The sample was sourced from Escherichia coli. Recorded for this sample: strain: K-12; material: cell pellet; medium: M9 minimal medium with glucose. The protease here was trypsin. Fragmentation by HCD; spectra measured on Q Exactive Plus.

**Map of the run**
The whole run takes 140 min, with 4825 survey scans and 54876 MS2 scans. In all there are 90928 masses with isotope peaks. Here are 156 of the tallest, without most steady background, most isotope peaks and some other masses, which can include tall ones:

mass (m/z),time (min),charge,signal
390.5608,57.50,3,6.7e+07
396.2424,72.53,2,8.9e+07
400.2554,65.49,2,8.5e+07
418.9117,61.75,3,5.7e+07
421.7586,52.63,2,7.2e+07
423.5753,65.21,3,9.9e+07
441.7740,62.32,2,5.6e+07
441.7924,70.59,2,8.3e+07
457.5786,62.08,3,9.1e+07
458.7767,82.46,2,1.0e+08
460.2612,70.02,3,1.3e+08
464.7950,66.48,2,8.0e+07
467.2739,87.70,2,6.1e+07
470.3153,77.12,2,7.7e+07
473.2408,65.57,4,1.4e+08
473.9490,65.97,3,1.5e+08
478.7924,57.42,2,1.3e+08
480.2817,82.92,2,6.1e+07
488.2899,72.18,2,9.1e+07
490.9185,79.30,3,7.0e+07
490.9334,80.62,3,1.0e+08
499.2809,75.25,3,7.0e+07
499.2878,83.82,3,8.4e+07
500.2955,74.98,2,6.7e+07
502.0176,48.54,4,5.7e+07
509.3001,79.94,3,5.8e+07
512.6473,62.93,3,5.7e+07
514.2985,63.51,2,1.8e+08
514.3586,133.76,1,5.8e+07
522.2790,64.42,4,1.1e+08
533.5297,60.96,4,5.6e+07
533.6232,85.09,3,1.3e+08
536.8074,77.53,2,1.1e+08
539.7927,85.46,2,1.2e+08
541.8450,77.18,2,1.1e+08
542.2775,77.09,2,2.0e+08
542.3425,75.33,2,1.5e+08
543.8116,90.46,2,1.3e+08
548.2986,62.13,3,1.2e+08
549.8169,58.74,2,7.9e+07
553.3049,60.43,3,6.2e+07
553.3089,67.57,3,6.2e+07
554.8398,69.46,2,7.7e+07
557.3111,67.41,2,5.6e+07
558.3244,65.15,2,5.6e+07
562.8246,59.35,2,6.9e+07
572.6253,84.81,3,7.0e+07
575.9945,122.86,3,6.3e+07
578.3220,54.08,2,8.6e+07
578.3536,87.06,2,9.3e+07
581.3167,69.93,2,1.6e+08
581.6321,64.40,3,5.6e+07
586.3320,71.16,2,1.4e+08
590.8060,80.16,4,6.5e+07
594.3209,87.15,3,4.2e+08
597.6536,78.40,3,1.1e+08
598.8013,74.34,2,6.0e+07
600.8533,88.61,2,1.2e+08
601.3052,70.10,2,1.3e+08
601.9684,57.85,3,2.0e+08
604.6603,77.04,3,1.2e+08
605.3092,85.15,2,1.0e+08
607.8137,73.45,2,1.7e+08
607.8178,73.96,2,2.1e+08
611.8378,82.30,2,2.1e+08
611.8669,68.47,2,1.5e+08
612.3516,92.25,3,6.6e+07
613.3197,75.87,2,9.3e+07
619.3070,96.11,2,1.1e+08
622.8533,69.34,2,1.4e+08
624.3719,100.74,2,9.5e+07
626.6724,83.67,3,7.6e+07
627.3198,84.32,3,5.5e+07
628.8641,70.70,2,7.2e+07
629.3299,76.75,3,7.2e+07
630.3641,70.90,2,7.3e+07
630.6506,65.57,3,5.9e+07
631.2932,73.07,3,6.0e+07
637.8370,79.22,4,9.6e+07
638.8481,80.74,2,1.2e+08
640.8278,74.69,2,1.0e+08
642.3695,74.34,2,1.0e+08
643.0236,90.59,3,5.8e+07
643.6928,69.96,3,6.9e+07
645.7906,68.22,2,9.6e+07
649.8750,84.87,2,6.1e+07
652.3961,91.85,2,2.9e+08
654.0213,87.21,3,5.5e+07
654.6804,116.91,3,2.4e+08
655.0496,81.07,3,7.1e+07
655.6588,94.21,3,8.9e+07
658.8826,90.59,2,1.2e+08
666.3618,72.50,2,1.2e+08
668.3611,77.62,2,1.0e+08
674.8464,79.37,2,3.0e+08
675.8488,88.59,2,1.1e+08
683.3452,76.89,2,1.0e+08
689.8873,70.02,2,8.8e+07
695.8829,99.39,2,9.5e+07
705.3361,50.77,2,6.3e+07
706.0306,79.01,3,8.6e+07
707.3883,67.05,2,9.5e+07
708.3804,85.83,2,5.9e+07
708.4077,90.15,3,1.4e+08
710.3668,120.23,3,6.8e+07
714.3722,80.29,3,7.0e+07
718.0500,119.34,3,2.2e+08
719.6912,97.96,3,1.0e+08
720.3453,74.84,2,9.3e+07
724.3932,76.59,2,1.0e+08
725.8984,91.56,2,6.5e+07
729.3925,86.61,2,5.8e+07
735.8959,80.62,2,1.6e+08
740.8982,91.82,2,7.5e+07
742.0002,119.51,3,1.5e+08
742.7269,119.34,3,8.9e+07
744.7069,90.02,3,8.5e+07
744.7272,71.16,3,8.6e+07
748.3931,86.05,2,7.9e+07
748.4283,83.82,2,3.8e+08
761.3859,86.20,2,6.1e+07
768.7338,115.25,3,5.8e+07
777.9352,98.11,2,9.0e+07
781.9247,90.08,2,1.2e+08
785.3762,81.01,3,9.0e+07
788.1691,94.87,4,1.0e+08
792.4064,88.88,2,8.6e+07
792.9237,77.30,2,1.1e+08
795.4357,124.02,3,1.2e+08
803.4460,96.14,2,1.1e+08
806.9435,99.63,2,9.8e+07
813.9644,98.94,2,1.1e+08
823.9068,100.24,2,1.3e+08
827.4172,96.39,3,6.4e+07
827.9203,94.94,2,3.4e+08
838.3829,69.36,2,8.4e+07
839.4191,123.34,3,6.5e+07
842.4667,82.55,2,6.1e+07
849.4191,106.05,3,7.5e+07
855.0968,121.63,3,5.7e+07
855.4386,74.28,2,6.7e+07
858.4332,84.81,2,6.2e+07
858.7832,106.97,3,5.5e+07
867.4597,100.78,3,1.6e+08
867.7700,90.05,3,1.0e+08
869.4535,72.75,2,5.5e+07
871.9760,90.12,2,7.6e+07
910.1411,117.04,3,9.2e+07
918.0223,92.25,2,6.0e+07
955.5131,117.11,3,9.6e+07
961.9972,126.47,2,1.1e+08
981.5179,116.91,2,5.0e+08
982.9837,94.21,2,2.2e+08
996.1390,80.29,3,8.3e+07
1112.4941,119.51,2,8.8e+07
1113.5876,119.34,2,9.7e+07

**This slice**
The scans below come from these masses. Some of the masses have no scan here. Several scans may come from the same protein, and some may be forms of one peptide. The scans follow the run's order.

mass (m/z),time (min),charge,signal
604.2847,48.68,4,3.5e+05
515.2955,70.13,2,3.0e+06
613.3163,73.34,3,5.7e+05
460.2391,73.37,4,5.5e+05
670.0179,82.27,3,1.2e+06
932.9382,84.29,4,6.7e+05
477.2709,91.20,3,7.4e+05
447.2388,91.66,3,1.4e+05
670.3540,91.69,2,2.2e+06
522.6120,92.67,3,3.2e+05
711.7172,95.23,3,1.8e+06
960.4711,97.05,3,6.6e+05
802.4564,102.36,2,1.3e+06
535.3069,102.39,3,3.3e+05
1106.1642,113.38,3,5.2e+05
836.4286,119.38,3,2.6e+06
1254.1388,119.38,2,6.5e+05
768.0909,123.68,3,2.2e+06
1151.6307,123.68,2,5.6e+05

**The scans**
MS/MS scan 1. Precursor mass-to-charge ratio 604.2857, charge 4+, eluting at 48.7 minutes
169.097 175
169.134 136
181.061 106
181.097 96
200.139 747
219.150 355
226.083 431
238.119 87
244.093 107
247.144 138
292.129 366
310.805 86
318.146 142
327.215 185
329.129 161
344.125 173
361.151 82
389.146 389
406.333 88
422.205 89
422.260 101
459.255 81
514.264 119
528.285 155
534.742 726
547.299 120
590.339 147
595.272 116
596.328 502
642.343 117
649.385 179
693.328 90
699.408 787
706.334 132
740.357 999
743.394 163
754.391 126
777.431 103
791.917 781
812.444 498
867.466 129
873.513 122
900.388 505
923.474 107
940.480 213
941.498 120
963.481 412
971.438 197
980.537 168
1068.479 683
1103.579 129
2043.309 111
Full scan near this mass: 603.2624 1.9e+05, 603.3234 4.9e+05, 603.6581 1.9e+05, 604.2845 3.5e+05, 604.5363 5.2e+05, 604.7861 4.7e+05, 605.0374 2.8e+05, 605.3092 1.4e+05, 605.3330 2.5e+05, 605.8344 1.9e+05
Shortlist:
1. ENYQGIRPAPGYPAC(cam)PEHTEK 0.90
Protein: Methionine synthase (metH, P13009)
Assignments:
169.097 175 none
169.134 136 none
181.061 106 none
181.097 96 none
200.139 747 none
219.150 355 none
226.083 431 b_2-18
238.119 87 none
244.093 107 b_2
247.144 138 none
292.129 366 none
310.805 86 none
318.146 142 int PGY
327.215 185 int GIR
329.129 161 int PAC(cam)
344.125 173 none
361.151 82 none
389.146 389 b_3-18
406.333 88 none
422.205 89 b_7-18(2+)
422.260 101 none
459.255 81 none
514.264 119 y_4
528.285 155 none
534.742 726 y_9(2+)
547.299 120 none
590.339 147 none
595.272 116 none
596.328 502 none
642.343 117 none
649.385 179 none
693.328 90 none
699.408 787 none
706.334 132 none
740.357 999 y_6
743.394 163 none
754.391 126 none
777.431 103 none
791.917 781 none
812.444 498 none
867.466 129 none
873.513 122 none
900.388 505 y_7
923.474 107 none
940.480 213 none
941.498 120 none
963.481 412 none
971.438 197 none
980.537 168 none
1068.479 683 y_9
1103.579 129 none
2043.309 111 none

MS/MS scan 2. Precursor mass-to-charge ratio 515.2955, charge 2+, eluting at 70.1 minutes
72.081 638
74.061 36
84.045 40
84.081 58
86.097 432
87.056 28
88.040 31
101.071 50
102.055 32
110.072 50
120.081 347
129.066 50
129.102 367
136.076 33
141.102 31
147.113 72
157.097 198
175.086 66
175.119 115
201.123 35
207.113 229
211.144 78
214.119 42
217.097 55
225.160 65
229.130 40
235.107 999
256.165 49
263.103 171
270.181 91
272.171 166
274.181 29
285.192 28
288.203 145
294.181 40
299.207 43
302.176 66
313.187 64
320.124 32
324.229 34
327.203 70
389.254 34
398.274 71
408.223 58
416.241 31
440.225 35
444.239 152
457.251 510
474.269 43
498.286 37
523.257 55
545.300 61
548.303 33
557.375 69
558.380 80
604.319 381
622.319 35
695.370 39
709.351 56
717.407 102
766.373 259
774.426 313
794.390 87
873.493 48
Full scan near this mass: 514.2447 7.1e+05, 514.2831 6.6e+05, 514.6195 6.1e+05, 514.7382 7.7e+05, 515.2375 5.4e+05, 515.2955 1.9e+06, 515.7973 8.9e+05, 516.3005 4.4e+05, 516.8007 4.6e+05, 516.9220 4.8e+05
Shortlist:
1. GVVGLFPANR 0.99
Protein: Methionine synthase (metH, P13009)
Assignments:
72.081 638 immonium V
74.061 36 none
84.045 40 none
84.081 58 none
86.097 432 immonium L/I
87.056 28 immonium N
88.040 31 none
101.071 50 none
102.055 32 none
110.072 50 none
120.081 347 immonium F
129.066 50 none
129.102 367 a_2
136.076 33 none
141.102 31 none
147.113 72 none
157.097 198 b_2
175.086 66 none
175.119 115 y_1
201.123 35 none
207.113 229 none
211.144 78 none
214.119 42 none
217.097 55 none
225.160 65 none
229.130 40 none
235.107 999 none
256.165 49 b_3
263.103 171 none
270.181 91 int VGL
272.171 166 none
274.181 29 none
285.192 28 a_4
288.203 145 none
294.181 40 none
299.207 43 none
302.176 66 none
313.187 64 b_4
320.124 32 none
324.229 34 none
327.203 70 none
389.254 34 none
398.274 71 none
408.223 58 none
416.241 31 none
440.225 35 y_4-17
444.239 152 none
457.251 510 y_4
474.269 43 none
498.286 37 none
523.257 55 none
545.300 61 none
548.303 33 none
557.375 69 none
558.380 80 none
604.319 381 y_5
622.319 35 none
695.370 39 none
709.351 56 none
717.407 102 y_6
766.373 259 none
774.426 313 y_7
794.390 87 none
873.493 48 y_8
Likely also present: DFGSVDNFK, 2+, precursor 514.74. Ions: 147.113 [y_1], 263.103 [b_2], 294.181 [y_2], 320.124 [b_3], 408.223 [y_3], 622.319 [y_5], 709.351 [y_6], 766.373 [y_7]

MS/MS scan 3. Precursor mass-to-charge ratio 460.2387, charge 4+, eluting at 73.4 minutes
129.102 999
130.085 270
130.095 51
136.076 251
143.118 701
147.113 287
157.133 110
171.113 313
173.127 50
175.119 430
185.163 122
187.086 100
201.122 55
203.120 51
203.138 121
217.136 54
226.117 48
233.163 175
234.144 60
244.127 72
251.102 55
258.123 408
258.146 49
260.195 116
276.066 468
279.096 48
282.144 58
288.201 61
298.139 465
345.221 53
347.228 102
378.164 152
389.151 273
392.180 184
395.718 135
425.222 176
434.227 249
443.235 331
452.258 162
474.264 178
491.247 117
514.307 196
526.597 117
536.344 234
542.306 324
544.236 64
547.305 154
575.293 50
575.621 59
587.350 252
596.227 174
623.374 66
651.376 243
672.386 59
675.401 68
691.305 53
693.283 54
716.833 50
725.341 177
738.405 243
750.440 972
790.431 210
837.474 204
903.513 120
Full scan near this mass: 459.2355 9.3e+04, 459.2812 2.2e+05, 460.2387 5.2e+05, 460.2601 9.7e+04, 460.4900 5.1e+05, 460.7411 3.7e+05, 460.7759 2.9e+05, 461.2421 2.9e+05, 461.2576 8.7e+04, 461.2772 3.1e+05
Shortlist:
1. LFKDANDMLDKLSAEK 0.99
Protein: Methionine synthase (metH, P13009)
Assignments:
129.102 999 y_1-18
130.085 270 y_1-17
130.095 51 none
136.076 251 none
143.118 701 none
147.113 287 y_1
157.133 110 none
171.113 313 none
173.127 50 none
175.119 430 none
185.163 122 none
187.086 100 none
201.122 55 none
203.120 51 none
203.138 121 none
217.136 54 none
226.117 48 none
233.163 175 a_2
234.144 60 none
244.127 72 b_4-17(2+)
251.102 55 none
258.123 408 none
258.146 49 y_2-18
260.195 116 none
276.066 468 none
279.096 48 none
282.144 58 none
288.201 61 none
298.139 465 none
345.221 53 none
347.228 102 none
378.164 152 none
389.151 273 none
392.180 184 none
395.718 135 y_7(2+)
425.222 176 none
434.227 249 y_4
443.235 331 none
452.258 162 y_8(2+)
474.264 178 none
491.247 117 none
514.307 196 none
526.597 117 y_14(3+)
536.344 234 none
542.306 324 none
544.236 64 none
547.305 154 y_5
575.293 50 y_10(2+)
575.621 59 y_15(3+)
587.350 252 none
596.227 174 none
623.374 66 none
651.376 243 none
672.386 59 none
675.401 68 y_6
691.305 53 none
693.283 54 none
716.833 50 y_13-17(2+)
725.341 177 y_13(2+)
738.405 243 none
750.440 972 none
790.431 210 y_7
837.474 204 none
903.513 120 y_8

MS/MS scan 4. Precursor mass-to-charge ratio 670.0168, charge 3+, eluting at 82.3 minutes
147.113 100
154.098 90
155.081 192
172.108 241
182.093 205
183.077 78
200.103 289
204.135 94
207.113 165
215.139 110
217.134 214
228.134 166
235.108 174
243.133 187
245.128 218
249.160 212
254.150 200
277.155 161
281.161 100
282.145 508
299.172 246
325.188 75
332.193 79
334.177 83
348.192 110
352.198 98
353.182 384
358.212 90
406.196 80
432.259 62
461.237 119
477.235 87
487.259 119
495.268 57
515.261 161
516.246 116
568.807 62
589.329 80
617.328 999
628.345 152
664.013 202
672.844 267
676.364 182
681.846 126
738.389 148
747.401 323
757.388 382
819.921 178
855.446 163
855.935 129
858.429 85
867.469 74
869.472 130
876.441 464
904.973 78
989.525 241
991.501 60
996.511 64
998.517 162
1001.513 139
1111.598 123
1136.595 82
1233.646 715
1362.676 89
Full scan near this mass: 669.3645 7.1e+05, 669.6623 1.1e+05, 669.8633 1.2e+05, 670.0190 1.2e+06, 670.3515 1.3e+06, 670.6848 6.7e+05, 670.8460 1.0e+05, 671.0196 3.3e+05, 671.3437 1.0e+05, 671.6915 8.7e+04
Shortlist:
1. QAVAYLEPFIEASKEQGK 0.99
Protein: Methionine synthase (metH, P13009)
Assignments:
147.113 100 y_1
154.098 90 none
155.081 192 none
172.108 241 a_2
182.093 205 b_2-18
183.077 78 b_2-17
200.103 289 b_2
204.135 94 y_2
207.113 165 int AY-28
215.139 110 int LE-28
217.134 214 int PF-28
228.134 166 none
235.108 174 int AY
243.133 187 int LE
245.128 218 int PF
249.160 212 int YL-28
254.150 200 none
277.155 161 int YL
281.161 100 b_3-18
282.145 508 b_3-17
299.172 246 b_3
325.188 75 none
332.193 79 y_3
334.177 83 int VAY
348.192 110 int AYL
352.198 98 b_4-18
353.182 384 b_4-17
358.212 90 int PFI
406.196 80 int YLE
432.259 62 none
461.237 119 y_4
477.235 87 int AYLE
487.259 119 none
495.268 57 y_9(2+)
515.261 161 b_5-18
516.246 116 b_5-17
568.807 62 y_10(2+)
589.329 80 y_5
617.328 999 y_11(2+)
628.345 152 b_6-18
664.013 202 precursor-18(3+)
672.844 267 y_12-18(2+)
676.364 182 y_6
681.846 126 y_12(2+)
738.389 148 y_13(2+)
747.401 323 y_7
757.388 382 b_7-18
819.921 178 y_14(2+)
855.446 163 y_15(2+)
855.935 129 none
858.429 85 y_8-18
867.469 74 none
869.472 130 none
876.441 464 y_8
904.973 78 y_16(2+)
989.525 241 y_9
991.501 60 none
996.511 64 none
998.517 162 none
1001.513 139 b_9-18
1111.598 123 none
1136.595 82 y_10
1233.646 715 y_11
1362.676 89 y_12

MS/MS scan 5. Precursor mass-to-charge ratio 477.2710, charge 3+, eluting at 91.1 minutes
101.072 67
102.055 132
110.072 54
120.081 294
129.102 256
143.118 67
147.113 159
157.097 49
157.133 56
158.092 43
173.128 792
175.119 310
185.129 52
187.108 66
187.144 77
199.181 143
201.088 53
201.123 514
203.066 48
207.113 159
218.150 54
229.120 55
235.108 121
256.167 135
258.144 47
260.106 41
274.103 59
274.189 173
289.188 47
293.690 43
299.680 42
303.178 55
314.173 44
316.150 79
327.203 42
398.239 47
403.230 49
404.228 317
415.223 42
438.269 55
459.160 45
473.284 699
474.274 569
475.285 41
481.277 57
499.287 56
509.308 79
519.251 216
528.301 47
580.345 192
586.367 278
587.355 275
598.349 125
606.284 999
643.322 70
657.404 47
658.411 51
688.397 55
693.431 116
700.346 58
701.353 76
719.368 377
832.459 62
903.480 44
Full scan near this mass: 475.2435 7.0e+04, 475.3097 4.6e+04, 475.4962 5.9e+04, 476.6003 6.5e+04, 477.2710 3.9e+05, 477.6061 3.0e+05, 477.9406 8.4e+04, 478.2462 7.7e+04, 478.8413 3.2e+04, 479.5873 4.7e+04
Shortlist:
1. TVGVVAALLSDTQR 0.99
Protein: Methionine synthase (metH, P13009)
Assignments:
101.072 67 immonium Q
102.055 132 none
110.072 54 none
120.081 294 none
129.102 256 int VG-28
143.118 67 none
147.113 159 none
157.097 49 int VG
157.133 56 int AL-28
158.092 43 y_1-17
173.128 792 a_2
175.119 310 y_1
185.129 52 int AL
187.108 66 none
187.144 77 none
199.181 143 none
201.088 53 none
201.123 514 b_2
203.066 48 int SD
207.113 159 none
218.150 54 none
229.120 55 none
235.108 121 none
256.167 135 int VGV
258.144 47 b_3
260.106 41 none
274.103 59 none
274.189 173 none
289.188 47 none
293.690 43 none
299.680 42 none
303.178 55 y_2
314.173 44 none
316.150 79 none
327.203 42 int GVVA
398.239 47 none
403.230 49 none
404.228 317 y_3
415.223 42 none
438.269 55 b_5-18
459.160 45 none
473.284 699 none
474.274 569 none
475.285 41 none
481.277 57 none
499.287 56 none
509.308 79 b_6-18
519.251 216 y_4
528.301 47 y_10-18(2+)
580.345 192 b_7-18
586.367 278 none
587.355 275 none
598.349 125 b_7
606.284 999 y_5
643.322 70 none
657.404 47 none
658.411 51 none
688.397 55 none
693.431 116 b_8-18
700.346 58 none
701.353 76 y_6-18
719.368 377 y_6
832.459 62 y_7
903.480 44 y_8
Likely also present: VTDVIDVTIAEVR, 3+, precursor 477.27. Ions: 274.189 [y_2], 316.150 [b_3], 403.230 [y_3], 587.355 [y_5], 688.397 [y_6]

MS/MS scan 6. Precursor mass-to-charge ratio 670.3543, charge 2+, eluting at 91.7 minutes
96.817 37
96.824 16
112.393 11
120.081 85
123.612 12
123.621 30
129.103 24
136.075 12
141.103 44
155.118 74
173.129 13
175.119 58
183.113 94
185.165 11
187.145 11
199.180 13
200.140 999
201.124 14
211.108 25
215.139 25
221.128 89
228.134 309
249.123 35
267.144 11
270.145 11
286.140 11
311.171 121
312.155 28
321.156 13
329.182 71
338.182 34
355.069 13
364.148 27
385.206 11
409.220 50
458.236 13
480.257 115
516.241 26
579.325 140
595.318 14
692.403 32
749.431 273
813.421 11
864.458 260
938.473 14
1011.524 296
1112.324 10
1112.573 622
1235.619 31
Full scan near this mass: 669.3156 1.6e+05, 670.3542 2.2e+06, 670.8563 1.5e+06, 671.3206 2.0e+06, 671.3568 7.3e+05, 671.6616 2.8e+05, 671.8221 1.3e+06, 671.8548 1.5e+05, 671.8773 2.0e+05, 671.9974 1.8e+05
Shortlist:
1. NITFDGLVAAYR 0.99
Protein: Methionine synthase (metH, P13009)
Assignments:
96.817 37 none
96.824 16 none
112.393 11 none
120.081 85 immonium F
123.612 12 none
123.621 30 none
129.103 24 none
136.075 12 immonium Y
141.103 44 none
155.118 74 none
173.129 13 none
175.119 58 y_1
183.113 94 none
185.165 11 none
187.145 11 int IT-28
199.180 13 none
200.140 999 a_2
201.124 14 none
211.108 25 b_2-17
215.139 25 int IT
221.128 89 int TF-28
228.134 309 b_2
249.123 35 int TF
267.144 11 none
270.145 11 none
286.140 11 int DGL
311.171 121 b_3-18
312.155 28 b_3-17
321.156 13 y_2-17
329.182 71 b_3
338.182 34 y_2
355.069 13 none
364.148 27 int TFD
385.206 11 int DGLV
409.220 50 y_3
458.236 13 b_4-18
480.257 115 y_4
516.241 26 none
579.325 140 y_5
595.318 14 none
692.403 32 y_6
749.431 273 y_7
813.421 11 none
864.458 260 y_8
938.473 14 none
1011.524 296 y_9
1112.324 10 none
1112.573 622 y_10
1235.619 31 none

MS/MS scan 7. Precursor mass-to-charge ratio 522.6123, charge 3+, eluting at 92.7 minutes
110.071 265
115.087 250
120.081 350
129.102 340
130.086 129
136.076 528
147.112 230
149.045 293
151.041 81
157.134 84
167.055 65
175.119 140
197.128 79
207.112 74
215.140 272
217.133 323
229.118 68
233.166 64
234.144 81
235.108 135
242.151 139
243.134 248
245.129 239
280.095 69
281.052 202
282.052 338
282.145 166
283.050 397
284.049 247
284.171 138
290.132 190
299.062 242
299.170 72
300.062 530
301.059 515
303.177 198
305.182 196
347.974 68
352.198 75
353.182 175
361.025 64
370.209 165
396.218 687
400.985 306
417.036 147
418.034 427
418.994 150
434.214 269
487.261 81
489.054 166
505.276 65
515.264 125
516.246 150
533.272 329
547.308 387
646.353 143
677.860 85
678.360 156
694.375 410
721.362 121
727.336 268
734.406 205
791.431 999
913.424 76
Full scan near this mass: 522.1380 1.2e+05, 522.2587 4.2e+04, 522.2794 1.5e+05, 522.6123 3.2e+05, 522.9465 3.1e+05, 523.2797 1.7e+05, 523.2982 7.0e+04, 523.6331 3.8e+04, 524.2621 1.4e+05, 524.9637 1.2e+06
Relative to scan 4, this peptide measures about 442.21 Da lighter. Recurring here: that scan's b_3 and y_1. Moved by the same mass: scan 4's y_6 to 234.144 (y_2 here), y_7 to 305.182 (y_3 here), y_9 to 547.308 (y_5 here), y_10 to 694.375 (y_6 here), y_11 to 791.431 (y_7 here).
Shortlist:
1. QAVAYLEPFIEASK 0.99
Protein: Methionine synthase (metH, P13009)
Assignments:
110.071 265 none
115.087 250 none
120.081 350 immonium F
129.102 340 y_1-18
130.086 129 y_1-17
136.076 528 immonium Y
147.112 230 y_1
149.045 293 none
151.041 81 none
157.134 84 none
167.055 65 none
175.119 140 none
197.128 79 none
207.112 74 none
215.140 272 none
217.133 323 none
229.118 68 none
233.166 64 none
234.144 81 y_2
235.108 135 none
242.151 139 int AVA
243.134 248 none
245.129 239 none
280.095 69 none
281.052 202 none
282.052 338 none
282.145 166 b_3-17
283.050 397 none
284.049 247 none
284.171 138 none
290.132 190 none
299.062 242 none
299.170 72 b_3
300.062 530 none
301.059 515 none
303.177 198 none
305.182 196 y_3
347.974 68 none
352.198 75 b_4-18
353.182 175 b_4-17
361.025 64 none
370.209 165 b_4
396.218 687 y_7(2+)
400.985 306 none
417.036 147 none
418.034 427 none
418.994 150 none
434.214 269 none
487.261 81 none
489.054 166 none
505.276 65 a_5
515.264 125 b_5-18
516.246 150 b_5-17
533.272 329 b_5
547.308 387 y_5
646.353 143 b_6
677.860 85 none
678.360 156 none
694.375 410 y_6
721.362 121 none
727.336 268 none
734.406 205 none
791.431 999 y_7
913.424 76 none

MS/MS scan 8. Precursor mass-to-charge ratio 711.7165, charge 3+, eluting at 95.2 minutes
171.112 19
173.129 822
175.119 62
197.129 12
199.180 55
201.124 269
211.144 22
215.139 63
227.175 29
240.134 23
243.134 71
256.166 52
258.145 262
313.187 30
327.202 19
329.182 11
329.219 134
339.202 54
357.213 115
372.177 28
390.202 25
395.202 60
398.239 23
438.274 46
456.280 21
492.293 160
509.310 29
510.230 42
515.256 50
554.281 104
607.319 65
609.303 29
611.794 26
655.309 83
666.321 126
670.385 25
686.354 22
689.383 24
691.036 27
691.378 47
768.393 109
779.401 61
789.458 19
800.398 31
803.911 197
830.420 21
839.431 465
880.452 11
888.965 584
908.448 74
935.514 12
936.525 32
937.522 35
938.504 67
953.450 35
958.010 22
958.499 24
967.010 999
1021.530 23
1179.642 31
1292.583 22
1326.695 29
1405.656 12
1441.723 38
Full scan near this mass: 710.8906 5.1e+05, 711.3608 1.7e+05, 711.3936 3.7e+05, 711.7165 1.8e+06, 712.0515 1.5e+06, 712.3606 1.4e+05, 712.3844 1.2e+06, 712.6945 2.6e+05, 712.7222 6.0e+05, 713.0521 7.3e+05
Against scan 5, this peptide measures about 703.34 Da heavier. Recurring here: that scan's b_2, b_3 and y_1.
Shortlist:
1. TVGVVAALLSDTQRDDFVAR 0.99
Protein: Methionine synthase (metH, P13009)
Assignments:
171.112 19 int VA
173.129 822 a_2
175.119 62 y_1
197.129 12 none
199.180 55 int LL-28
201.124 269 b_2
211.144 22 none
215.139 63 none
227.175 29 int LL
240.134 23 b_3-18
243.134 71 none
256.166 52 int VGV
258.145 262 b_3
313.187 30 none
327.202 19 int GVVA
329.182 11 none
329.219 134 a_4
339.202 54 b_4-18
357.213 115 b_4
372.177 28 none
390.202 25 none
395.202 60 none
398.239 23 none
438.274 46 b_5-18
456.280 21 b_5
492.293 160 y_4
509.310 29 b_6-18
510.230 42 none
515.256 50 none
554.281 104 y_9(2+)
607.319 65 y_5
609.303 29 none
611.794 26 y_10(2+)
655.309 83 y_11(2+)
666.321 126 none
670.385 25 none
686.354 22 none
689.383 24 none
691.036 27 none
691.378 47 none
768.393 109 y_13(2+)
779.401 61 none
789.458 19 none
800.398 31 none
803.911 197 y_14(2+)
830.420 21 y_15-18(2+)
839.431 465 y_15(2+)
880.452 11 y_16-17(2+)
888.965 584 y_16(2+)
908.448 74 none
935.514 12 none
936.525 32 none
937.522 35 none
938.504 67 y_17(2+)
953.450 35 none
958.010 22 y_18-18(2+)
958.499 24 y_18-17(2+)
967.010 999 y_18(2+)
1021.530 23 none
1179.642 31 none
1292.583 22 y_11-17
1326.695 29 none
1405.656 12 none
1441.723 38 none

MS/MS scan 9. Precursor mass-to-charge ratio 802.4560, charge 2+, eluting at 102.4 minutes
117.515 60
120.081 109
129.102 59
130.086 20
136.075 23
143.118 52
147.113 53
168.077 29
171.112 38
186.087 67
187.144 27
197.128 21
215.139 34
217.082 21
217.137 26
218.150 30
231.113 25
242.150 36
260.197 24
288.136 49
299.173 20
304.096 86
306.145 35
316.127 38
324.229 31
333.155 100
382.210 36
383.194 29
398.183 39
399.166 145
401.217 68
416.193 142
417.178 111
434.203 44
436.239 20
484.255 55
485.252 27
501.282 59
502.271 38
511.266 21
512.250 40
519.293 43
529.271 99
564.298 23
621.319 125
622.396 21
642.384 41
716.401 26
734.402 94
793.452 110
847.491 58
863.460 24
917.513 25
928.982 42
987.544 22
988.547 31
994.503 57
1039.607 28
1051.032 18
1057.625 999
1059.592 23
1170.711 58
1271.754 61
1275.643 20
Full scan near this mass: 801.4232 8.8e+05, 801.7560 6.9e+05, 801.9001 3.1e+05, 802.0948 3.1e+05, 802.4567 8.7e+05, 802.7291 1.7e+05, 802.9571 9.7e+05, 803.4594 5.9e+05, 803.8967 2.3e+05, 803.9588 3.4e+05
Shortlist:
1. QGFTIPLLIGGATTSK 0.99
Protein: Methionine synthase (metH, P13009)
Assignments:
117.515 60 none
120.081 109 immonium F
129.102 59 y_1-18
130.086 20 y_1-17
136.075 23 none
143.118 52 int IG-28
147.113 53 y_1
168.077 29 b_2-18
171.112 38 int IG
186.087 67 b_2
187.144 27 int TI-28
197.128 21 int TI-18
215.139 34 int TI
217.082 21 none
217.137 26 none
218.150 30 none
231.113 25 none
242.150 36 none
260.197 24 none
288.136 49 int GFT-18
299.173 20 int IGGA
304.096 86 none
306.145 35 int GFT
316.127 38 b_3-17
324.229 31 int IPL
333.155 100 b_3
382.210 36 none
383.194 29 none
398.183 39 none
399.166 145 none
401.217 68 none
416.193 142 b_4-18
417.178 111 b_4-17
434.203 44 b_4
436.239 20 y_4
484.255 55 none
485.252 27 none
501.282 59 none
502.271 38 none
511.266 21 none
512.250 40 none
519.293 43 none
529.271 99 b_5-18
564.298 23 y_6
621.319 125 y_7
622.396 21 none
642.384 41 none
716.401 26 none
734.402 94 y_8
793.452 110 precursor-18(2+)
847.491 58 y_9
863.460 24 none
917.513 25 none
928.982 42 none
987.544 22 none
988.547 31 none
994.503 57 none
1039.607 28 y_11-18
1051.032 18 none
1057.625 999 y_11
1059.592 23 none
1170.711 58 y_12
1271.754 61 y_13
1275.643 20 none

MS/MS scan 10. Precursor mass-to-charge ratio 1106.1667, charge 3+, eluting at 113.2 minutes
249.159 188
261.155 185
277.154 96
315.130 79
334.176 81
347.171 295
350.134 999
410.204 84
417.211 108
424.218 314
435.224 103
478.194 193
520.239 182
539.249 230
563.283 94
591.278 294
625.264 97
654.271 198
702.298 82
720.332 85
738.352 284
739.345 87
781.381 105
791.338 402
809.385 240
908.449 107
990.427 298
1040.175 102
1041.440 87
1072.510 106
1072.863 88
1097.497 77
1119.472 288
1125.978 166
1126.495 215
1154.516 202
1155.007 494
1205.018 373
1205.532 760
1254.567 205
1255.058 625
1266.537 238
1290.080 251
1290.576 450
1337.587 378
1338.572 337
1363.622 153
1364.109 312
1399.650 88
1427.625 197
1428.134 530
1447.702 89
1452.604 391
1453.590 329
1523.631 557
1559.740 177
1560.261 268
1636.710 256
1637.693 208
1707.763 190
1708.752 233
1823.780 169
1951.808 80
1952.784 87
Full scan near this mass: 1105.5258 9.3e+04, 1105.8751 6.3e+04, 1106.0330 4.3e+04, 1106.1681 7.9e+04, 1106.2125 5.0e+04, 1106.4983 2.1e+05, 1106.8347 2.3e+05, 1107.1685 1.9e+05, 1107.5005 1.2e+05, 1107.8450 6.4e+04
Shortlist:
1. ADYIGAFAVTGGLEEDALADAFEAQHDDYNK 0.99
Protein: Methionine synthase (metH, P13009)
Assignments:
249.159 188 int YI-28
261.155 185 y_2
277.154 96 int YI
315.130 79 none
334.176 81 int YIG
347.171 295 int GAFA
350.134 999 b_3
410.204 84 none
417.211 108 none
424.218 314 y_3
435.224 103 none
478.194 193 none
520.239 182 b_5
539.249 230 y_4
563.283 94 a_6
591.278 294 b_6
625.264 97 y_10-17(2+)
654.271 198 y_5
702.298 82 none
720.332 85 b_7-18
738.352 284 b_7
739.345 87 none
781.381 105 none
791.338 402 y_6
809.385 240 b_8
908.449 107 b_9
990.427 298 y_8
1040.175 102 none
1041.440 87 none
1072.510 106 none
1072.863 88 none
1097.497 77 y_19(2+)
1119.472 288 y_9
1125.978 166 y_20(2+)
1126.495 215 none
1154.516 202 y_21(2+)
1155.007 494 y_21(2+) M+1
1205.018 373 y_22(2+)
1205.532 760 none
1254.567 205 y_23(2+)
1255.058 625 none
1266.537 238 y_10
1290.080 251 y_24(2+)
1290.576 450 y_24(2+) M+1
1337.587 378 y_11
1338.572 337 none
1363.622 153 y_25(2+)
1364.109 312 none
1399.650 88 none
1427.625 197 y_27(2+)
1428.134 530 y_27(2+) M+1
1447.702 89 none
1452.604 391 y_12
1453.590 329 none
1523.631 557 y_13
1559.740 177 none
1560.261 268 none
1636.710 256 y_14
1637.693 208 none
1707.763 190 y_15
1708.752 233 y_15 M+1
1823.780 169 none
1951.808 80 y_17
1952.784 87 none

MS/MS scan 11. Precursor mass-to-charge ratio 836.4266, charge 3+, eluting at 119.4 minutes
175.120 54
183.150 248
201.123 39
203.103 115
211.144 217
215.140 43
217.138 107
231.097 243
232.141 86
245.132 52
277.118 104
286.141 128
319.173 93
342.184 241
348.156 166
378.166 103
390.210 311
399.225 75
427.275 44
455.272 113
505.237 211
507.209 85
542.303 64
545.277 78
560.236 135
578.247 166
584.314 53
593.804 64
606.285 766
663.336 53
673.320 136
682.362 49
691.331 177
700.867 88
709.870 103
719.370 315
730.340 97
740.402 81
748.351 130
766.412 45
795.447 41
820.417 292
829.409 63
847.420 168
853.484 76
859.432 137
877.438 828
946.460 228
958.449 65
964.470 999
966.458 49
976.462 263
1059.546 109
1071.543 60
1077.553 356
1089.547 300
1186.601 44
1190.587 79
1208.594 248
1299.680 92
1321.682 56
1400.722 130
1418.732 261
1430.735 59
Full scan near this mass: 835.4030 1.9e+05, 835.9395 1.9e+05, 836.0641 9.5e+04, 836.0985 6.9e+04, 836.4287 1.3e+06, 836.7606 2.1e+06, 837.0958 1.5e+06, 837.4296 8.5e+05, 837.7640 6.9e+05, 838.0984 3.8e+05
Shortlist:
1. TEFEALGVELPIMISGTITDASGR 0.99
Protein: Methionine synthase (metH, P13009)
Assignments:
175.120 54 y_1
183.150 248 int LP-28
201.123 39 int IS
203.103 115 a_2
211.144 217 int LP
215.140 43 int TI
217.138 107 int IM-28
231.097 243 b_2
232.141 86 y_2
245.132 52 int IM
277.118 104 int EF
286.141 128 int GVE
319.173 93 y_3
342.184 241 int PIM
348.156 166 int FEA
378.166 103 b_3
390.210 311 y_4
399.225 75 int LGVE
427.275 44 none
455.272 113 int LPIM
505.237 211 y_5
507.209 85 b_4
542.303 64 int PIMIS
545.277 78 none
560.236 135 b_5-18
578.247 166 b_5
584.314 53 none
593.804 64 none
606.285 766 y_6
663.336 53 a_6
673.320 136 b_6-18
682.362 49 none
691.331 177 b_6
700.867 88 y_14-18(2+)
709.870 103 y_14(2+)
719.370 315 y_7
730.340 97 b_7-18
740.402 81 none
748.351 130 b_7
766.412 45 y_15(2+)
795.447 41 none
820.417 292 y_8
829.409 63 b_8-18
847.420 168 b_8
853.484 76 none
859.432 137 y_9-18
877.438 828 y_9
946.460 228 y_10-18
958.449 65 b_9-18
964.470 999 y_10
966.458 49 none
976.462 263 b_9
1059.546 109 y_11-18
1071.543 60 b_10-18
1077.553 356 y_11
1089.547 300 b_10
1186.601 44 b_11
1190.587 79 y_12-18
1208.594 248 y_12
1299.680 92 b_12
1321.682 56 y_13
1400.722 130 y_14-18
1418.732 261 y_14
1430.735 59 b_13

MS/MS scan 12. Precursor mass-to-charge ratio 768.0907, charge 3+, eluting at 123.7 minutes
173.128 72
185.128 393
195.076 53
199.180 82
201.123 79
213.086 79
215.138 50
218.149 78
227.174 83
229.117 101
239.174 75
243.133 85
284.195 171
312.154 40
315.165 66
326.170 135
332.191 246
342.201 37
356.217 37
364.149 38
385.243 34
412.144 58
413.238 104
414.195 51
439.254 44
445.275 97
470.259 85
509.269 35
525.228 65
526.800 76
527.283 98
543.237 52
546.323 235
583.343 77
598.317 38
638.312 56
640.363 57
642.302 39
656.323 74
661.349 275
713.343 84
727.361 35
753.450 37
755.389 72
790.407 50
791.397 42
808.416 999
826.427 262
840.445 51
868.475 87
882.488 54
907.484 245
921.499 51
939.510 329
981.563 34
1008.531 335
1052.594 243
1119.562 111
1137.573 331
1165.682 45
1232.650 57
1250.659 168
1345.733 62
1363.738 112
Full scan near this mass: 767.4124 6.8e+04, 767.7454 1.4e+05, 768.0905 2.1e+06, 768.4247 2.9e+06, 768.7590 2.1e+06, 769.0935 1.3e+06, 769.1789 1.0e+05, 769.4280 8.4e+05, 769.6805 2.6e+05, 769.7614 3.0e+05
Shortlist:
1. ALVEGGADLILIETVFDTLNAK 0.99
Protein: Methionine synthase (metH, P13009)
Assignments:
173.128 72 none
185.128 393 b_2
195.076 53 none
199.180 82 int LI-28
201.123 79 y_2-17
213.086 79 none
215.138 50 int TL
218.149 78 y_2
227.174 83 int LI
229.117 101 int VE
239.174 75 none
243.133 85 int IE
284.195 171 b_3
312.154 40 none
315.165 66 y_3-17
326.170 135 none
332.191 246 y_3
342.201 37 int LVE
356.217 37 int LIE
364.149 38 int FDT
385.243 34 a_4
412.144 58 none
413.238 104 b_4
414.195 51 none
439.254 44 none
445.275 97 y_4
470.259 85 b_5
509.269 35 b_6-18
525.228 65 none
526.800 76 none
527.283 98 b_6
543.237 52 none
546.323 235 y_5
583.343 77 none
598.317 38 b_7
638.312 56 none
640.363 57 none
642.302 39 none
656.323 74 none
661.349 275 y_6
713.343 84 b_8
727.361 35 none
753.450 37 none
755.389 72 none
790.407 50 y_7-18
791.397 42 y_7-17
808.416 999 y_7
826.427 262 b_9
840.445 51 none
868.475 87 none
882.488 54 none
907.484 245 y_8
921.499 51 b_10-18
939.510 329 b_10
981.563 34 none
1008.531 335 y_9
1052.594 243 b_11
1119.562 111 y_10-18
1137.573 331 y_10
1165.682 45 b_12
1232.650 57 y_11-18
1250.659 168 y_11
1345.733 62 y_12-18
1363.738 112 y_12

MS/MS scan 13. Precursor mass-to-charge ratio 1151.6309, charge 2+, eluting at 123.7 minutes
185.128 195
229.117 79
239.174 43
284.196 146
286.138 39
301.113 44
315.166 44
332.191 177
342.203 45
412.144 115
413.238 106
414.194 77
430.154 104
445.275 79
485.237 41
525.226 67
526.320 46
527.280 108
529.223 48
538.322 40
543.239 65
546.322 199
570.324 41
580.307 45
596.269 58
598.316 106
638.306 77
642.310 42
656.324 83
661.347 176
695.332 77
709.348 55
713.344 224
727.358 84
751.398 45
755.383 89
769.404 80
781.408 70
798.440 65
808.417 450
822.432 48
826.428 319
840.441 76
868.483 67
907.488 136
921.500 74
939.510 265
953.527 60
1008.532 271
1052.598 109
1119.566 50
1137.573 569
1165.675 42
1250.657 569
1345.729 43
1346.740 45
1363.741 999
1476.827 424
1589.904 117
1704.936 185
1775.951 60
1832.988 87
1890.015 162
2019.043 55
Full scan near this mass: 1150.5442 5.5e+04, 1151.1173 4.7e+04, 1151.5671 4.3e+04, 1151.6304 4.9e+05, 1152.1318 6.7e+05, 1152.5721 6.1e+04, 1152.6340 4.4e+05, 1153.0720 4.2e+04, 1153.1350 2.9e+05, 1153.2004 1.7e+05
The same neutral mass as scan 12, at another charge and at about the same time. Recurring here: scan 12's y_5, y_6, y_7, y_8, y_9, y_10, y_11 and y_12.
Shortlist:
1. ALVEGGADLILIETVFDTLNAK 0.99
Protein: Methionine synthase (metH, P13009)
Assignments:
185.128 195 b_2
229.117 79 int VE
239.174 43 none
284.196 146 b_3
286.138 39 int VEG
301.113 44 int GGAD
315.166 44 y_3-17
332.191 177 y_3
342.203 45 int LVE
412.144 115 none
413.238 106 b_4
414.194 77 none
430.154 104 none
445.275 79 y_4
485.237 41 none
525.226 67 none
526.320 46 none
527.280 108 b_6
529.223 48 none
538.322 40 none
543.239 65 none
546.322 199 y_5
570.324 41 a_7
580.307 45 b_7-18
596.269 58 none
598.316 106 b_7
638.306 77 none
642.310 42 none
656.324 83 none
661.347 176 y_6
695.332 77 b_8-18
709.348 55 none
713.344 224 b_8
727.358 84 none
751.398 45 none
755.383 89 none
769.404 80 none
781.408 70 none
798.440 65 none
808.417 450 y_7
822.432 48 none
826.428 319 b_9
840.441 76 none
868.483 67 none
907.488 136 y_8
921.500 74 b_10-18
939.510 265 b_10
953.527 60 none
1008.532 271 y_9
1052.598 109 b_11
1119.566 50 y_10-18
1137.573 569 y_10
1165.675 42 b_12
1250.657 569 y_11
1345.729 43 y_12-18
1346.740 45 y_12-18 M+1
1363.741 999 y_12
1476.827 424 y_13
1589.904 117 y_14
1704.936 185 y_15
1775.951 60 none
1832.988 87 y_17
1890.015 162 y_18
2019.043 55 y_19

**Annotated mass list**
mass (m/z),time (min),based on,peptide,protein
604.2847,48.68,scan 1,ENYQGIRPAPGYPAC(cam)PEHTEK,metH
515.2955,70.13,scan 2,GVVGLFPANR,metH
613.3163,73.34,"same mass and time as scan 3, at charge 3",LFKDANDMLDKLSAEK,metH
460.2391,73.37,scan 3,LFKDANDMLDKLSAEK,metH
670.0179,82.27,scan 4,QAVAYLEPFIEASKEQGK,metH
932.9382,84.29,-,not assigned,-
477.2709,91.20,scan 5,TVGVVAALLSDTQR,metH
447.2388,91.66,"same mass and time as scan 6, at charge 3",NITFDGLVAAYR,metH
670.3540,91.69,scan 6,NITFDGLVAAYR,metH
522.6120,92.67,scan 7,QAVAYLEPFIEASK,metH
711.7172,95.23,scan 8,TVGVVAALLSDTQRDDFVAR,metH
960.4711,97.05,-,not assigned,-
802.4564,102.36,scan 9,QGFTIPLLIGGATTSK,metH
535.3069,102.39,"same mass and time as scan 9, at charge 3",QGFTIPLLIGGATTSK,metH
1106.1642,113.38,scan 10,ADYIGAFAVTGGLEEDALADAFEAQHDDYNK,metH
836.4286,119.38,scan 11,TEFEALGVELPIMISGTITDASGR,metH
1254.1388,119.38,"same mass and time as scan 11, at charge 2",TEFEALGVELPIMISGTITDASGR,metH
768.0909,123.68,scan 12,ALVEGGADLILIETVFDTLNAK,metH
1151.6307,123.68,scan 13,ALVEGGADLILIETVFDTLNAK,metH

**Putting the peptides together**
- Scans 1, 2, 3, 4, 5, 6, 7, 8, 9, 10, 11, 12 and 13: 12 peptides of Methionine synthase (metH, P13009). These scans cover residues 153-164, 169-190, 198-221, 727-744, 824-839, 863-882, 976-991, 997-1006, 1055-1085 and 1128-1148 of its 1227 residues.